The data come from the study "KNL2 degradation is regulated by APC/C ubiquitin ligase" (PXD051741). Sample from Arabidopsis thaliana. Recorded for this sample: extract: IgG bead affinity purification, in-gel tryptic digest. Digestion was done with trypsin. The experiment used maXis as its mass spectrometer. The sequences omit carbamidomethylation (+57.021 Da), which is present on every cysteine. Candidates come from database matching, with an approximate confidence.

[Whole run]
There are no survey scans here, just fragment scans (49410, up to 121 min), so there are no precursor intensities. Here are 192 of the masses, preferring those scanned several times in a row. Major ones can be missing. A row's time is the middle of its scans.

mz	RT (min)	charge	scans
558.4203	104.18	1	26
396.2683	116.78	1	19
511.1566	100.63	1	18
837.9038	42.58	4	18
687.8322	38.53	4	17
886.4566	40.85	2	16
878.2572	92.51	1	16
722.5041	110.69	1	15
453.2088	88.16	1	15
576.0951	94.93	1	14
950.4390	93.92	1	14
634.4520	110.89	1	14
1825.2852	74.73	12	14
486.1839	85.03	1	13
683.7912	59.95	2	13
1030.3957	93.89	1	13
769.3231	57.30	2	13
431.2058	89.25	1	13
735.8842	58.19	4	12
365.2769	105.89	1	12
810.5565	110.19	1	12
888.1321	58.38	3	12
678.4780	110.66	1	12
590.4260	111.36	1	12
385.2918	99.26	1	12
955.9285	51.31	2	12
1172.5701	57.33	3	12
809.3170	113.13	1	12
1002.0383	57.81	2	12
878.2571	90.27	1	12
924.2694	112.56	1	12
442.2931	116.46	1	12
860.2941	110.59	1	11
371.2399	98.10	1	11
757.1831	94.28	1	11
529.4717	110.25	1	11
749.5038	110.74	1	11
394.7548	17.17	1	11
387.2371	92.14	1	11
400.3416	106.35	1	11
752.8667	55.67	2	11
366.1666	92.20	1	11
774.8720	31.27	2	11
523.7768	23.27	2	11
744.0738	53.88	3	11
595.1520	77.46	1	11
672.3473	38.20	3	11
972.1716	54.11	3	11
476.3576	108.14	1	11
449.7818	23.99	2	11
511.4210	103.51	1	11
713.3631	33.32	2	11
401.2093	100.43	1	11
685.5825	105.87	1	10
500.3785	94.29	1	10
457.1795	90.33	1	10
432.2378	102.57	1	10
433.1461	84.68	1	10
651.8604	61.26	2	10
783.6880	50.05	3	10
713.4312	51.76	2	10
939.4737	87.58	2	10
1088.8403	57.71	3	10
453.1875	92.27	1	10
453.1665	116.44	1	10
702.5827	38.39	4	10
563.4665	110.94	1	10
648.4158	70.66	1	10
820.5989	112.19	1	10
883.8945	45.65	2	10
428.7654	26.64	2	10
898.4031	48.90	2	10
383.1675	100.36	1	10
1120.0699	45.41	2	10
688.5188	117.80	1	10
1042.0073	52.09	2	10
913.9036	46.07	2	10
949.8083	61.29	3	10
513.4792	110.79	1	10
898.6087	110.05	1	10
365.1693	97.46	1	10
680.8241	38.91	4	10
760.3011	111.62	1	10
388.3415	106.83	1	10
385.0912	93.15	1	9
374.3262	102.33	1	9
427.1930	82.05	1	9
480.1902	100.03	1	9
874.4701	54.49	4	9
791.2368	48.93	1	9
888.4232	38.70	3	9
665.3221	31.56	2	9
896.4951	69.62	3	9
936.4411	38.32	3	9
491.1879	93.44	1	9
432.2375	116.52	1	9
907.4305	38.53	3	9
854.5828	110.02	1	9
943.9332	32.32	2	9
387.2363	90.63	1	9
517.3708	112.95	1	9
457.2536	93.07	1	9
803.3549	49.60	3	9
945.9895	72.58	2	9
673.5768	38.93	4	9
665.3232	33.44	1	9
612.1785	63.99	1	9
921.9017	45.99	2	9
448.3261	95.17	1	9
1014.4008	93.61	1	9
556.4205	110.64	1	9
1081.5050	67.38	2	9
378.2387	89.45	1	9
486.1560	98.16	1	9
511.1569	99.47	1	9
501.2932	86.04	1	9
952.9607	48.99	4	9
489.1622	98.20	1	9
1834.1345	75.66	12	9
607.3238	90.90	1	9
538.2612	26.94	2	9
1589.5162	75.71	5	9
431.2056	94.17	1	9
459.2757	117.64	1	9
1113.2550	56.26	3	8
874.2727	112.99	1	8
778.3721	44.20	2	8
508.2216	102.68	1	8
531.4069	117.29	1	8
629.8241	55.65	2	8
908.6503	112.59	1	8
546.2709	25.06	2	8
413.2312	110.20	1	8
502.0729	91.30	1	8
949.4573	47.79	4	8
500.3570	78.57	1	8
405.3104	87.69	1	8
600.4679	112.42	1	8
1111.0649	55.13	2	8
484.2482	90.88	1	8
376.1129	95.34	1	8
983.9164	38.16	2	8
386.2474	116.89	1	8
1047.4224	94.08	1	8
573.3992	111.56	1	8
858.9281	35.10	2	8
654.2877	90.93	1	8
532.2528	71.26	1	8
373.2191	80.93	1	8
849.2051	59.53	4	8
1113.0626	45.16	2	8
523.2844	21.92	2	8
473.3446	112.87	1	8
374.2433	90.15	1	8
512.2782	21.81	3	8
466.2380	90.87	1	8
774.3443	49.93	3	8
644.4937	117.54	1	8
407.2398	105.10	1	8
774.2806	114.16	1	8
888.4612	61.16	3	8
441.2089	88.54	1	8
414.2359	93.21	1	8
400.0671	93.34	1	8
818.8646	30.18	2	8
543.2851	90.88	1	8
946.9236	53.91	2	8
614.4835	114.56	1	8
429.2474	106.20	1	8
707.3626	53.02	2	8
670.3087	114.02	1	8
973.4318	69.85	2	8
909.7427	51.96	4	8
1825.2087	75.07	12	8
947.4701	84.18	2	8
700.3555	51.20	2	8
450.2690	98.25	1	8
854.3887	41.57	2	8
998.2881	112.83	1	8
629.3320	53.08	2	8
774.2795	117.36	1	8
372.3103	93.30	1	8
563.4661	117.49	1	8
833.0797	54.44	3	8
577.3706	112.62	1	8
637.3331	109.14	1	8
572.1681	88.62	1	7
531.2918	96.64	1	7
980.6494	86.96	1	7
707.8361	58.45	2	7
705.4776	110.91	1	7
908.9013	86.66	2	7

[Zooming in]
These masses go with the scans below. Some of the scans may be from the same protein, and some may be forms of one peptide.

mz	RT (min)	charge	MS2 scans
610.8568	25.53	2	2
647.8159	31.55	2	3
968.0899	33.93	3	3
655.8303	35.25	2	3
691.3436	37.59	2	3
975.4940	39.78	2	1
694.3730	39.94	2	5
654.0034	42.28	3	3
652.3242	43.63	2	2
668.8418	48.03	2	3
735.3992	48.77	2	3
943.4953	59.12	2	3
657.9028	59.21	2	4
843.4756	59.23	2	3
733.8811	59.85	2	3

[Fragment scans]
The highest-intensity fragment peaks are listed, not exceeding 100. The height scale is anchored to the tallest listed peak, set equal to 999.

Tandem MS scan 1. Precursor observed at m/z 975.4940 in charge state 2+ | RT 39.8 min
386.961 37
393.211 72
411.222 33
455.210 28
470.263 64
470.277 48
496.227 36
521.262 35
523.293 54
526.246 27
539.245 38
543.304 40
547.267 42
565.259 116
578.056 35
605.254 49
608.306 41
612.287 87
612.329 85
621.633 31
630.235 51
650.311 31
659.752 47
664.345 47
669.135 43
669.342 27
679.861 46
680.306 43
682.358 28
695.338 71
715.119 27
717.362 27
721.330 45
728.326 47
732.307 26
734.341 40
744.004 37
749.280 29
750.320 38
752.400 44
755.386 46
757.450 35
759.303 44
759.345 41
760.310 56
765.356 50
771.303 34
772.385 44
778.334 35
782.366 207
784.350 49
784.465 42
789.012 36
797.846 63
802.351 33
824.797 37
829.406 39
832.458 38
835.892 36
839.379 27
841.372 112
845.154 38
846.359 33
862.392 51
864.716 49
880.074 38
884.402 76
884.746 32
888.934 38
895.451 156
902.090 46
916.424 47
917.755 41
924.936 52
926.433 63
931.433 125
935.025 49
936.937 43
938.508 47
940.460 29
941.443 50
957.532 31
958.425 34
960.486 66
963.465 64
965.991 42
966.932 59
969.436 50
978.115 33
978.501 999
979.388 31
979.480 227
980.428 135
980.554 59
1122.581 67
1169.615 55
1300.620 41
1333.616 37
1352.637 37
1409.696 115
Leading candidate: LLNEAASENLISSSQM(ox)VK (confidence 0.99)
Protein: MA3 DOMAIN-CONTAINING TRANSLATION REGULATORY FACTOR 3 (MRF3, Q8W4Q4)
Identified fragments:
782.366,y7
895.451,y8
1409.696,y13
612.329,b6
393.211,y3
695.338,y6
1122.581,y10
470.263,b4
523.293,b5-H2O
765.356,y7-NH3
608.306,y5

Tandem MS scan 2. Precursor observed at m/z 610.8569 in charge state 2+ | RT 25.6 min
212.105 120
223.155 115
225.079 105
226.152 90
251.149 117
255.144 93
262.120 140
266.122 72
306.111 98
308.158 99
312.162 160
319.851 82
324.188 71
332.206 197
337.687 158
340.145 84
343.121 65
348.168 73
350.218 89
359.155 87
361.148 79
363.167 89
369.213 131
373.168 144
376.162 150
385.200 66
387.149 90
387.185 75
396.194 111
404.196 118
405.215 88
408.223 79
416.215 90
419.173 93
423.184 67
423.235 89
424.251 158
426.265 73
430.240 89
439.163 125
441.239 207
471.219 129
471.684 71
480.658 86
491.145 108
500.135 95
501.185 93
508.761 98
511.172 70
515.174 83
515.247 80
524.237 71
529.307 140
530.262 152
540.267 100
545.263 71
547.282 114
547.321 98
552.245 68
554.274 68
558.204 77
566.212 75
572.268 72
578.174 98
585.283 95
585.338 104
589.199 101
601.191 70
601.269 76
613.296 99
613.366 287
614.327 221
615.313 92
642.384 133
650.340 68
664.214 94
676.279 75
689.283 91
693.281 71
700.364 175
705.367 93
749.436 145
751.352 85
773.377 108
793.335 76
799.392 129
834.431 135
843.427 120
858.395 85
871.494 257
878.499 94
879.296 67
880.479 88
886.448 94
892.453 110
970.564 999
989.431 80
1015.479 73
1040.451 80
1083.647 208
Leading candidate: HLVQTIVPGTR (confidence 0.99)
Protein: DNA replication licensing factor MCM5 (MCM5, O80786)
Identified fragments:
970.564,y9
871.494,y8
1083.647,y10
332.206,b3-H2O
529.307,y5
642.384,y6
251.149,b2
223.155,a2
430.240,y4
350.218,b3

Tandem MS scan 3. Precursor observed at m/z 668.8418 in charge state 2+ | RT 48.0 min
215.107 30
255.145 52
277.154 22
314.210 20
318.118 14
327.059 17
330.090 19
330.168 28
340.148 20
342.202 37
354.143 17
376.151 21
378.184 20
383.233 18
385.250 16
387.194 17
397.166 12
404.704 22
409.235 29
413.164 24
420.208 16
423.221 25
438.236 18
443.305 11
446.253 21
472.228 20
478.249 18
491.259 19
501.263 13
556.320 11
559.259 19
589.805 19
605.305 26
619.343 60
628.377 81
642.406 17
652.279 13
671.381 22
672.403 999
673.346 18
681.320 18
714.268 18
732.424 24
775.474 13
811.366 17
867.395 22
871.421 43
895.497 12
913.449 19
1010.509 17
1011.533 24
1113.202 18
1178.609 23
Leading candidate: SAPADYLPVFEK (confidence 0.90)
Protein: DNA replication licensing factor MCM5 (MCM5, O80786)
Identified fragments:
619.343,y5
423.221,y3
732.424,y6
1178.609,y10
589.805,y10++
1010.509,y8
895.497,y7

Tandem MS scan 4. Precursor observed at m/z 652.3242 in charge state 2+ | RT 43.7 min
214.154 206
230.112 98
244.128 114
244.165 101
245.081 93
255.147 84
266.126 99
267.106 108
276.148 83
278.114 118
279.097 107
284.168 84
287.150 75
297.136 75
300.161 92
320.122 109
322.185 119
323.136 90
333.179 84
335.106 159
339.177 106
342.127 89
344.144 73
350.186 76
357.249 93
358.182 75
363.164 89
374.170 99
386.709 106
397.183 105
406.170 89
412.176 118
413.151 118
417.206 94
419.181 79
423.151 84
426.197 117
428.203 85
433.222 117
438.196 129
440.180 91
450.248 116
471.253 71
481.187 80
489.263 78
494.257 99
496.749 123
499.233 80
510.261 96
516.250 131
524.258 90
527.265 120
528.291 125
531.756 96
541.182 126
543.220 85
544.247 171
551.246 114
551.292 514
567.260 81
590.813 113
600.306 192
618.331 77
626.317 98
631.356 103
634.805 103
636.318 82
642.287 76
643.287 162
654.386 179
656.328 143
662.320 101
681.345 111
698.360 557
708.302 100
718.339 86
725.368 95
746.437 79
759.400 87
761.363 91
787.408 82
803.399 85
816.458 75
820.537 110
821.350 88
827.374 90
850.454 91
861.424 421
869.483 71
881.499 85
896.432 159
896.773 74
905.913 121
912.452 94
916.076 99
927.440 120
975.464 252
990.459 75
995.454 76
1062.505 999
Leading candidate: QISNYFTQFR (confidence 0.99)
Protein: Protein CHROMATIN REMODELING 19 (ETL1, Q9ZUL5)
Identified fragments:
1062.505,y8
698.360,y5
551.292,y4
861.424,y6
975.464,y7
214.154,a2
322.185,y2
433.222,y3-NH3
426.197,b4-NH3
450.248,y3
681.345,y5-NH3
531.756,y8++

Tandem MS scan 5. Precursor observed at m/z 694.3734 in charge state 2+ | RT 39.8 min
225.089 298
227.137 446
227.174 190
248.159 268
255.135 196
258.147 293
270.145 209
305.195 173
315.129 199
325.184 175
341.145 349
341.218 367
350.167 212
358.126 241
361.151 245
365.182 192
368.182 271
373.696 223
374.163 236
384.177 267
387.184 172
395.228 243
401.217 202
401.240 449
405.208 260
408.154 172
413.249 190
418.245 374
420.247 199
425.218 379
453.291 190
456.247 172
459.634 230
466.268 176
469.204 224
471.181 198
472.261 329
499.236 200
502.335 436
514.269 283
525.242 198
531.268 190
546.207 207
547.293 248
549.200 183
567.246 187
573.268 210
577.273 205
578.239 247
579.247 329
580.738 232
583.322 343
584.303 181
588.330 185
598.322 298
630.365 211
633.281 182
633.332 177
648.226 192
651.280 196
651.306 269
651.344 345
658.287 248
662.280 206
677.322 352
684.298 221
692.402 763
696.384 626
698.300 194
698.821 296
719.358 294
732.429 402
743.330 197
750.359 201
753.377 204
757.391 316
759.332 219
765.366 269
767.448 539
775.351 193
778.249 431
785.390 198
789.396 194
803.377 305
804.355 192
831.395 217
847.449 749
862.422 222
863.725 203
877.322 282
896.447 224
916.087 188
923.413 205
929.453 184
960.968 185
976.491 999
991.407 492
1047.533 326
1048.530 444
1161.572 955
Leading candidate: LLNAEDTELITR (confidence 0.99)
Protein: Protein CHROMATIN REMODELING 19 (ETL1, Q9ZUL5)
Identified fragments:
976.491,y8
1161.572,y10
847.449,y7
502.335,y4
732.429,y6
341.218,b3
1047.533,y9
395.228,b4-NH3
227.174,b2

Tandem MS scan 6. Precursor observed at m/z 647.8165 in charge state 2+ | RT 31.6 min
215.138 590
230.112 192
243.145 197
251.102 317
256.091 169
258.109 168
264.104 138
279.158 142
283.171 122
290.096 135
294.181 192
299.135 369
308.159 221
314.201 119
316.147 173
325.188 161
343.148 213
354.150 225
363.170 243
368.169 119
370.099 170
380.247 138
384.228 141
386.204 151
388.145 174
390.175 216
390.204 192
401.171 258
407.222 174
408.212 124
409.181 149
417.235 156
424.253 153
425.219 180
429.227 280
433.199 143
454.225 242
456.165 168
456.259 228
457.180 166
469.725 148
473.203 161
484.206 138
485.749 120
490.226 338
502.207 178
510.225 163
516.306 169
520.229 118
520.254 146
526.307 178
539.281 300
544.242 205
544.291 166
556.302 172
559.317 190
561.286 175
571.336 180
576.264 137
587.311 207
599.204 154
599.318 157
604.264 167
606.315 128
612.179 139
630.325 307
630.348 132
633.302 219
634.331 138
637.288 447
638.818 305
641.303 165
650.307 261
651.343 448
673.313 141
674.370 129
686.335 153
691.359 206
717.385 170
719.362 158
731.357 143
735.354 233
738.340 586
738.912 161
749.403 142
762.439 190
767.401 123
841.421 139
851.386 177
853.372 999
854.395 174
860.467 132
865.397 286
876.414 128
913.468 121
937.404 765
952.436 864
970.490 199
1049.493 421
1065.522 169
Leading candidate: QTIVDTFNNDK (confidence 0.99)
Protein: Protein CHROMATIN REMODELING 19 (ETL1, Q9ZUL5)
Identified fragments:
853.372,y7
952.436,y8
738.340,y6
637.288,y5
490.226,y4
638.818,prec-H2O++
539.281,b5-H2O
230.112,b2
316.147,internal VDT
1065.522,y9
325.188,b3-H2O
473.203,y4-NH3
424.253,b4-H2O

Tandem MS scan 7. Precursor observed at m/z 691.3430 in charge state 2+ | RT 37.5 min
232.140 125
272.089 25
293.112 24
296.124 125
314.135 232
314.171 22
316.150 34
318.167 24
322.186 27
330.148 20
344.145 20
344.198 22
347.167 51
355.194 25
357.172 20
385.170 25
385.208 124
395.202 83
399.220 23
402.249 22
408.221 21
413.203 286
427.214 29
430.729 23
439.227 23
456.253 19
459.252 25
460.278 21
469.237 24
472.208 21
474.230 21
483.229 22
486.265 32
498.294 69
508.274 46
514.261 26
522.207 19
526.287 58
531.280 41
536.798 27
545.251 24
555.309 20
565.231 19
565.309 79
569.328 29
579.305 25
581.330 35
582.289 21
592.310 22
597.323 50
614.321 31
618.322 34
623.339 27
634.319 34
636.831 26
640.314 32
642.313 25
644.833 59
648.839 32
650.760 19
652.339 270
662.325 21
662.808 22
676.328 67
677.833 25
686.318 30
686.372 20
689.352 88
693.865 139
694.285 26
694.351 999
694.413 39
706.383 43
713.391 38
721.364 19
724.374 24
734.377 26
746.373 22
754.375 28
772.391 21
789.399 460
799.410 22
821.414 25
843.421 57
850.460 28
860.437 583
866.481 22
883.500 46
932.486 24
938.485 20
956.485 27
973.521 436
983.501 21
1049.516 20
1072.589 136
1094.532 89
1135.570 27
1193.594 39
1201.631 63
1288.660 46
Leading candidate: STVDENIYEIAK (confidence 0.90)
Protein: Protein CHROMATIN REMODELING 19 (ETL1, Q9ZUL5)
Identified fragments:
1094.532,y9
1193.594,y10
850.460,y7
623.339,y5
385.170,b4-H2O
460.278,y4

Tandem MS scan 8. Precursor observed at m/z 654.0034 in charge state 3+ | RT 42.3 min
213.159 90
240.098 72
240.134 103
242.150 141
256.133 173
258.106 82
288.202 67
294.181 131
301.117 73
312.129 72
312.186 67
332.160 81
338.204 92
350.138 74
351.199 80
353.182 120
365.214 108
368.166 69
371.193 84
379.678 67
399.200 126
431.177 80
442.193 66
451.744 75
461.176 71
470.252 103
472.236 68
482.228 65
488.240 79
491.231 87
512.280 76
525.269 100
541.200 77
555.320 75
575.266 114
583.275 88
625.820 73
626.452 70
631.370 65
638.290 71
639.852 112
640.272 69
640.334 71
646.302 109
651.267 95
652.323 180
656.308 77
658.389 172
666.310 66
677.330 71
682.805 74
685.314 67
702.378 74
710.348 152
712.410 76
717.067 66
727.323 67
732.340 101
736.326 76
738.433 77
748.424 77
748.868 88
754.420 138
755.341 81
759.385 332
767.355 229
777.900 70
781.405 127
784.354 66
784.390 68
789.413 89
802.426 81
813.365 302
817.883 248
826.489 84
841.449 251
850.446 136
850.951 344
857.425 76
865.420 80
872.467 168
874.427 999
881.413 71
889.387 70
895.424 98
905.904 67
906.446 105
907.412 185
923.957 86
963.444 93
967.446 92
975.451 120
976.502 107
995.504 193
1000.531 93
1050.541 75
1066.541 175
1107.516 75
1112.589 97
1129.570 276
Leading candidate: IVLTDGASHAVDSSELAFK (confidence 0.99)
Protein: Elongation factor G-2, mitochondrial (MEFG2, F4IW10) (or a close relative)
Identified fragments:
874.427,y17++
817.883,y16++
767.355,y15++
995.504,y9
1066.541,y10
294.181,y2
781.405,y7
365.214,y3
525.269,y10-NH3++
213.159,b2
923.957,y18++
865.420,y17-H2O++
677.330,b14++

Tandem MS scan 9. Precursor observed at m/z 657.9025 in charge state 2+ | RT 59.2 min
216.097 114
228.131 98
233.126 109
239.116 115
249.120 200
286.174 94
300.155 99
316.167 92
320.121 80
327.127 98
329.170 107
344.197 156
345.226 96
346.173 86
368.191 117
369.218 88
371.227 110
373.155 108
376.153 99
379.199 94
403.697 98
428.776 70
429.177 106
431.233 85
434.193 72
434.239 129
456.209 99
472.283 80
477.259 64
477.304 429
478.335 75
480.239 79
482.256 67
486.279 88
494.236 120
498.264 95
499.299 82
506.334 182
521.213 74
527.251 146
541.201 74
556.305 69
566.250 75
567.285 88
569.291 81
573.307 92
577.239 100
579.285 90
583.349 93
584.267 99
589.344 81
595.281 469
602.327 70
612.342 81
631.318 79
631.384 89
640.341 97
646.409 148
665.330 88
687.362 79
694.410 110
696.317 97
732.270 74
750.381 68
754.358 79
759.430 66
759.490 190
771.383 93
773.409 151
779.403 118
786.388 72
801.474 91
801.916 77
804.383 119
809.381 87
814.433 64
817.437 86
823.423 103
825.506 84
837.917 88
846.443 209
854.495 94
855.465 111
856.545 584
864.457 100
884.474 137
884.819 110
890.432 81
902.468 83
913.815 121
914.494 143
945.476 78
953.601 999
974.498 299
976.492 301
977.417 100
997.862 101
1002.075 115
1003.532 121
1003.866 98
Leading candidate: FTIPPLVVSTLK (confidence 0.90)
Protein: Vacuolar protein sorting-associated protein 35A (VPS35A, Q7X659)
Identified fragments:
953.601,y9
856.545,y8
477.304,y9++
249.120,b2
759.490,y7
506.334,internal PPLVV
344.197,b3-H2O
646.409,y6
286.174,internal VVS
428.776,y8++
556.305,b5

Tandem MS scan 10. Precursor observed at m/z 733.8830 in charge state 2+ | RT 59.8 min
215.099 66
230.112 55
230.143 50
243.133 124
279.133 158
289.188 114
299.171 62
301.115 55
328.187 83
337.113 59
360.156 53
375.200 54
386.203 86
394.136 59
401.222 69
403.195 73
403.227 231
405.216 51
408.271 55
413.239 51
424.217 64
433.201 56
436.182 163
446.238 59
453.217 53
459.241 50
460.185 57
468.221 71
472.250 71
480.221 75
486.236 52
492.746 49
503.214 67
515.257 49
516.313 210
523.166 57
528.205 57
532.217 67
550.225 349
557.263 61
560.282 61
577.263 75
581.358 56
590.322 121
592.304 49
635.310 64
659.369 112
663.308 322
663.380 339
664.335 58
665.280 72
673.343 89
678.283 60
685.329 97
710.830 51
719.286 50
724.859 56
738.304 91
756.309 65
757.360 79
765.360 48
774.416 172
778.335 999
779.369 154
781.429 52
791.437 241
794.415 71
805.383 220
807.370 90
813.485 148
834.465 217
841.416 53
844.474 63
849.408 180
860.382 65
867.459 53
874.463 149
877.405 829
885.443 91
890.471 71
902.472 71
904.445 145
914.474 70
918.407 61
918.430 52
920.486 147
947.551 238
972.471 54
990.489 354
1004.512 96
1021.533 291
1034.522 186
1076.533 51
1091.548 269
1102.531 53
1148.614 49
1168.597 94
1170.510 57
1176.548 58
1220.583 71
Leading candidate: ALNFFNTLIEER (confidence 0.90)
Protein: Pentatricopeptide repeat-containing protein At2g16880 (At2g16880, Q9ZVX5)
Identified fragments:
1021.533,y8
874.463,y7
904.445,b8-NH3
659.369,y5
1004.512,y8-NH3
1168.597,y9
299.171,b3
446.238,b4
433.201,y3

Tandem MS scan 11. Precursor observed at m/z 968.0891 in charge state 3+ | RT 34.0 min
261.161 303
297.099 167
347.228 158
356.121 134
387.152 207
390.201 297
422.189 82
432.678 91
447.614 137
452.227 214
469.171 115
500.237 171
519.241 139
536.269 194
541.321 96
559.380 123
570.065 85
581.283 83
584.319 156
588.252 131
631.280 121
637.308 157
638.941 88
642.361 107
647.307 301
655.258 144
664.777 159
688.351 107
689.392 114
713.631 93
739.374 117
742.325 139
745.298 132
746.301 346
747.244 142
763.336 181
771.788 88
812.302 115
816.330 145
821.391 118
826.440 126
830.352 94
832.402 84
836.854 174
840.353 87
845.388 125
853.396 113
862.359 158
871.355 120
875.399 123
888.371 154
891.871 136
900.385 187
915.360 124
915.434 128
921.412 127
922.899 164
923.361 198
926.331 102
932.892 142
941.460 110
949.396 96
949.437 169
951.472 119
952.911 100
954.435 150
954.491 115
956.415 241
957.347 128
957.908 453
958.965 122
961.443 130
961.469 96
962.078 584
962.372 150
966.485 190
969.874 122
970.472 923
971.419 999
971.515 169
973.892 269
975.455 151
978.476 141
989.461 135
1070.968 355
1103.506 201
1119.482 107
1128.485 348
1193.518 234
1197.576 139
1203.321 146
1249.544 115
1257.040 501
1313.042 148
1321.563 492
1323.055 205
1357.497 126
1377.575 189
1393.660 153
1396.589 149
Leading candidate: IFEEQDNLNQGENEDGEDGEHLSGVK (confidence 0.90)
Protein: SART-1 family protein DOT2 (DOT2, Q9LFE0)
Identified fragments:
962.078,prec-H2O+++
1257.040,b22++
1321.563,y24++
1070.968,y20++
1128.485,y21++
261.161,b2
647.307,b5
390.201,b3
387.152,internal EEQ
1103.506,b9
900.385,y17++
1313.042,y24-NH3++
519.241,b4
891.871,y17-NH3++
989.461,b8
745.298,b6-NH3
826.440,y8
941.460,y9
1119.482,y21-H2O++

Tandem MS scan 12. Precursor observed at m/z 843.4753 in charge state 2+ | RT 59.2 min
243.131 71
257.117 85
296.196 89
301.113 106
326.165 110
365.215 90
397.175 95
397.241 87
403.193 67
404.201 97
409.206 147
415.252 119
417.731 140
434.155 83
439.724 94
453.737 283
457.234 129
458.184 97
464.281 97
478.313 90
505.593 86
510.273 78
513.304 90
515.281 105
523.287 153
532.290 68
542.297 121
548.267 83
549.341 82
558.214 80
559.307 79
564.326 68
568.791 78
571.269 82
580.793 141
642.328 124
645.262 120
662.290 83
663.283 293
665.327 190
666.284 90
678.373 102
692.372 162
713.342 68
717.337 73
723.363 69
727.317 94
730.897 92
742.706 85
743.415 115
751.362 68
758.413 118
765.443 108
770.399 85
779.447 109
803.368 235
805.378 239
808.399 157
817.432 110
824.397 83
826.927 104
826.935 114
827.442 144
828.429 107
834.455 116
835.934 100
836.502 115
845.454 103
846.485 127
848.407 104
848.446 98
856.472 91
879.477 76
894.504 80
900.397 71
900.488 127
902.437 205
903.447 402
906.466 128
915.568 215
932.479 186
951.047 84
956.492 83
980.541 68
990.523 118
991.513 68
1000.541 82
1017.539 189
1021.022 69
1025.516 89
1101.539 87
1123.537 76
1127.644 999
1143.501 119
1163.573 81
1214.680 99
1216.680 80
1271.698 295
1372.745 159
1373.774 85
Leading candidate: VTLTGSPDGPLVALAFK (confidence 0.99)
Protein: Elongation factor G-2, mitochondrial (MEFG2, F4IW10) (or a close relative)
Identified fragments:
1127.644,y11
1271.698,y13
915.568,y9
1372.745,y14
415.252,b4
743.415,y15++
678.373,y14-NH3++
1214.680,y12
365.215,y3
296.196,b3-H2O
397.241,b4-H2O
549.341,y5
559.307,b6
564.326,y11++

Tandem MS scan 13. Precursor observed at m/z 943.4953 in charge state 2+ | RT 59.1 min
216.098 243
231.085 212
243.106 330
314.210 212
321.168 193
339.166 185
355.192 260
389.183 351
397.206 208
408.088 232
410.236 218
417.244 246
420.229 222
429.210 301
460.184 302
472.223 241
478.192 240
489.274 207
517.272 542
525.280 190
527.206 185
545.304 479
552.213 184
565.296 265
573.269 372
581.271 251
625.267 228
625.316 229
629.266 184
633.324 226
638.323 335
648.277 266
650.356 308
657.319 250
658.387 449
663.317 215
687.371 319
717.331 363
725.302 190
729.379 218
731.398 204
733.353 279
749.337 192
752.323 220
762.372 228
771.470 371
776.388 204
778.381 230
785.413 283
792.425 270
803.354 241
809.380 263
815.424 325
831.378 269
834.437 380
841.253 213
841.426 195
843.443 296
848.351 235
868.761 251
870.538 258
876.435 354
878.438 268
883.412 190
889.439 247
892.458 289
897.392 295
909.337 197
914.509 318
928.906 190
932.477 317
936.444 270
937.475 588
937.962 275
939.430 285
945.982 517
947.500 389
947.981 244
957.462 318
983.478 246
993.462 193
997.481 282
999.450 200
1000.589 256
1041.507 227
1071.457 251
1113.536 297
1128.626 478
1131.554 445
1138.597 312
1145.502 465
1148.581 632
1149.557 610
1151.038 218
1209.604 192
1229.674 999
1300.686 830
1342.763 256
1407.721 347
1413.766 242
Leading candidate: SINDNITEEVLLQEIR (confidence 0.99)
Protein: mRNA guanylyltransferase (At5g01290, Q8GSD7)
Identified fragments:
1229.674,y10
545.304,y4
1128.626,y9
658.387,y5
834.437,y14-H2O++
771.470,y6
843.443,y14++
870.538,y7
1342.763,y11
657.319,b6
417.244,y3
527.206,b5-NH3

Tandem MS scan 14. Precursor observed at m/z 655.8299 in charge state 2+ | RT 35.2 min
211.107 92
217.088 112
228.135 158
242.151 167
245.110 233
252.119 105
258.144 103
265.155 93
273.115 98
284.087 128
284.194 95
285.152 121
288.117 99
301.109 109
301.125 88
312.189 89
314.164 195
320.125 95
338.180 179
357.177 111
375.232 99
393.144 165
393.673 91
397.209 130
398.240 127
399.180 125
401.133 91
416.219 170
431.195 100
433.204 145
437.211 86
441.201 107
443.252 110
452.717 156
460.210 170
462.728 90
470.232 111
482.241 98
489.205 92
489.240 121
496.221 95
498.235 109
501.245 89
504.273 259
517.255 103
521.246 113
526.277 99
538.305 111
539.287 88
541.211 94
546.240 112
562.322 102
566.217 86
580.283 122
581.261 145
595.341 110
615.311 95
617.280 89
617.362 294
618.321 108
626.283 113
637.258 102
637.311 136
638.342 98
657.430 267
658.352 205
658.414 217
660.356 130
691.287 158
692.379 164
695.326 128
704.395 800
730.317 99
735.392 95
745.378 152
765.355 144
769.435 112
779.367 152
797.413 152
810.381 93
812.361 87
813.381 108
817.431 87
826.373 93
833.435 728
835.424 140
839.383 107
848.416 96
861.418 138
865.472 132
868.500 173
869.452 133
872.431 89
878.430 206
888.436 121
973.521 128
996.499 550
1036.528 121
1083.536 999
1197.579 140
Leading candidate: LNSYESLELSR (confidence 0.99)
Protein: Clathrin heavy chain 2 (CHC2, Q0WLB5) (or a close relative)
Identified fragments:
1083.536,y9
704.395,y6
833.435,y7
996.499,y8
617.362,y5
504.273,y4
228.135,b2
1197.579,y10
443.252,internal SLEL
375.232,y3
211.107,b2-NH3

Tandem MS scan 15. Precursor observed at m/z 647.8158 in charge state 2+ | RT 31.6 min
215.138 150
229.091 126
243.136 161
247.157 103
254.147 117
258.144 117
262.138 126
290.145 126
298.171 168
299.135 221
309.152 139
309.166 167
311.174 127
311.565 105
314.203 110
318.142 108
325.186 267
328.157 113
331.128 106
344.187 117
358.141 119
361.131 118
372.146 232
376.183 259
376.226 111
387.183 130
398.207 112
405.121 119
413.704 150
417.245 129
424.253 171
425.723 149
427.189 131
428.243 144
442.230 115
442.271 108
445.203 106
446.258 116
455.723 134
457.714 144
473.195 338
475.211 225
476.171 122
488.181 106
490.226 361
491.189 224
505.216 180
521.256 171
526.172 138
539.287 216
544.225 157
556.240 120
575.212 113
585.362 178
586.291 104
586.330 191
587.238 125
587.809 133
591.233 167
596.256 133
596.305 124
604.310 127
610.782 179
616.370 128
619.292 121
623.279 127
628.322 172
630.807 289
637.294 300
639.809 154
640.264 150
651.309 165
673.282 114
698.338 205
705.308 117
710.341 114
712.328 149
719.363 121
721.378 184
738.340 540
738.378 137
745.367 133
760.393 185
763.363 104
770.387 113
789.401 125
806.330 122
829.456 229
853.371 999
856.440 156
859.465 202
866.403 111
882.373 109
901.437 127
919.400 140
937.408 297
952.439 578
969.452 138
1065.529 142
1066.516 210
Same precursor as scan 6 and at about the same time. The peaks in common include that scan's y4, y5, y6, y7, y8 and y9.
Leading candidate: QTIVDTFNNDK (confidence 0.99)
Protein: Protein CHROMATIN REMODELING 19 (ETL1, Q9ZUL5)
Identified fragments:
853.371,y7
952.439,y8
738.340,y6
490.226,y4
473.195,y4-NH3
637.294,y5
325.186,b3-H2O
376.183,y3
491.189,internal FNND
539.287,b5-H2O
424.253,b4-H2O
1065.529,y9
427.189,y7++
901.437,b8-H2O
262.138,y2
442.271,b4

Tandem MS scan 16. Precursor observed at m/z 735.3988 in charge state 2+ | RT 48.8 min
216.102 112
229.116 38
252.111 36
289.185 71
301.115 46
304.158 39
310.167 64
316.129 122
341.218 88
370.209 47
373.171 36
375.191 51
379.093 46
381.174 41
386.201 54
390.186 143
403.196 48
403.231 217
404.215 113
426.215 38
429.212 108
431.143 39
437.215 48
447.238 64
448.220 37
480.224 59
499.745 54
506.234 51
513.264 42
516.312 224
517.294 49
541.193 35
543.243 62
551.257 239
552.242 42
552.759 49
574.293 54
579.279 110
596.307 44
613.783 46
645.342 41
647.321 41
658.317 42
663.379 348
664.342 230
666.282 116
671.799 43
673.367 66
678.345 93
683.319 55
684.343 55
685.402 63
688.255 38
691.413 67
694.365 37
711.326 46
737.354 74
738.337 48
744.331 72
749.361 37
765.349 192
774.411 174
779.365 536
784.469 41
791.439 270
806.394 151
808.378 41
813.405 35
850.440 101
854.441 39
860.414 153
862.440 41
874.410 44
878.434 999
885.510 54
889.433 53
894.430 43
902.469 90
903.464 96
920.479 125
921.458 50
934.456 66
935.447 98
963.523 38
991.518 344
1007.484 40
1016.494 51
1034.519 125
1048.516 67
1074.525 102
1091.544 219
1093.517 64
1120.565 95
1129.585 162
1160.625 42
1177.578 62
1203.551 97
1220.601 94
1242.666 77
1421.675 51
Leading candidate: NLLDETVLVNSPR (confidence 0.90)
Protein: Scarecrow-like protein 14 (SCL14, Q9XE58)
Identified fragments:
1129.585,y10
341.218,b3
1242.666,y11
685.402,y6
885.510,y8
784.469,y7

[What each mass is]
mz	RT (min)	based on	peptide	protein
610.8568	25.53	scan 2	HLVQTIVPGTR	MCM5
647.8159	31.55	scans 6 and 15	QTIVDTFNNDK	ETL1
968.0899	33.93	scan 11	IFEEQDNLNQGENEDGEDGEHLSGVK	DOT2
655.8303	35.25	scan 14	LNSYESLELSR	CHC2 (or a close relative)
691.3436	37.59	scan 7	STVDENIYEIAK	ETL1
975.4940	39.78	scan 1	LLNEAASENLISSSQM(ox)VK	MRF3
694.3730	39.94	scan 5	LLNAEDTELITR	ETL1
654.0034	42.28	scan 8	IVLTDGASHAVDSSELAFK	MEFG2 (or a close relative)
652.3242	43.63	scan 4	QISNYFTQFR	ETL1
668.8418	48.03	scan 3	SAPADYLPVFEK	MCM5
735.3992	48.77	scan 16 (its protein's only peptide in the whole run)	NLLDETVLVNSPR	SCL14 (rests on one peptide)
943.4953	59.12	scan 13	SINDNITEEVLLQEIR	mRNA guanylyltransferase (Q8GSD7)
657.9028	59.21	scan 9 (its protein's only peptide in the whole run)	FTIPPLVVSTLK	VPS35A (rests on one peptide)
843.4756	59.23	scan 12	VTLTGSPDGPLVALAFK	MEFG2 (or a close relative)
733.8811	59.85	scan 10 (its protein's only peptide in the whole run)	ALNFFNTLIEER	At2g16880 (rests on one peptide)

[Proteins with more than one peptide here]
- Scans 2 and 3: 2 peptides of DNA replication licensing factor MCM5 (MCM5, O80786). These scans cover residues 82-93 and 249-259 of its 727 residues.
- Scans 4, 5, 6, 7 and 15: 4 peptides of Protein CHROMATIN REMODELING 19 (ETL1, Q9ZUL5). These scans cover residues 416-427, 502-511, 644-654 and 715-726 of its 763 residues.
- Scans 8 and 12: 2 peptides of Elongation factor G-2, mitochondrial (MEFG2, F4IW10). These scans cover residues 356-372 and 621-639 of its 754 residues. Each could also come from a close relative.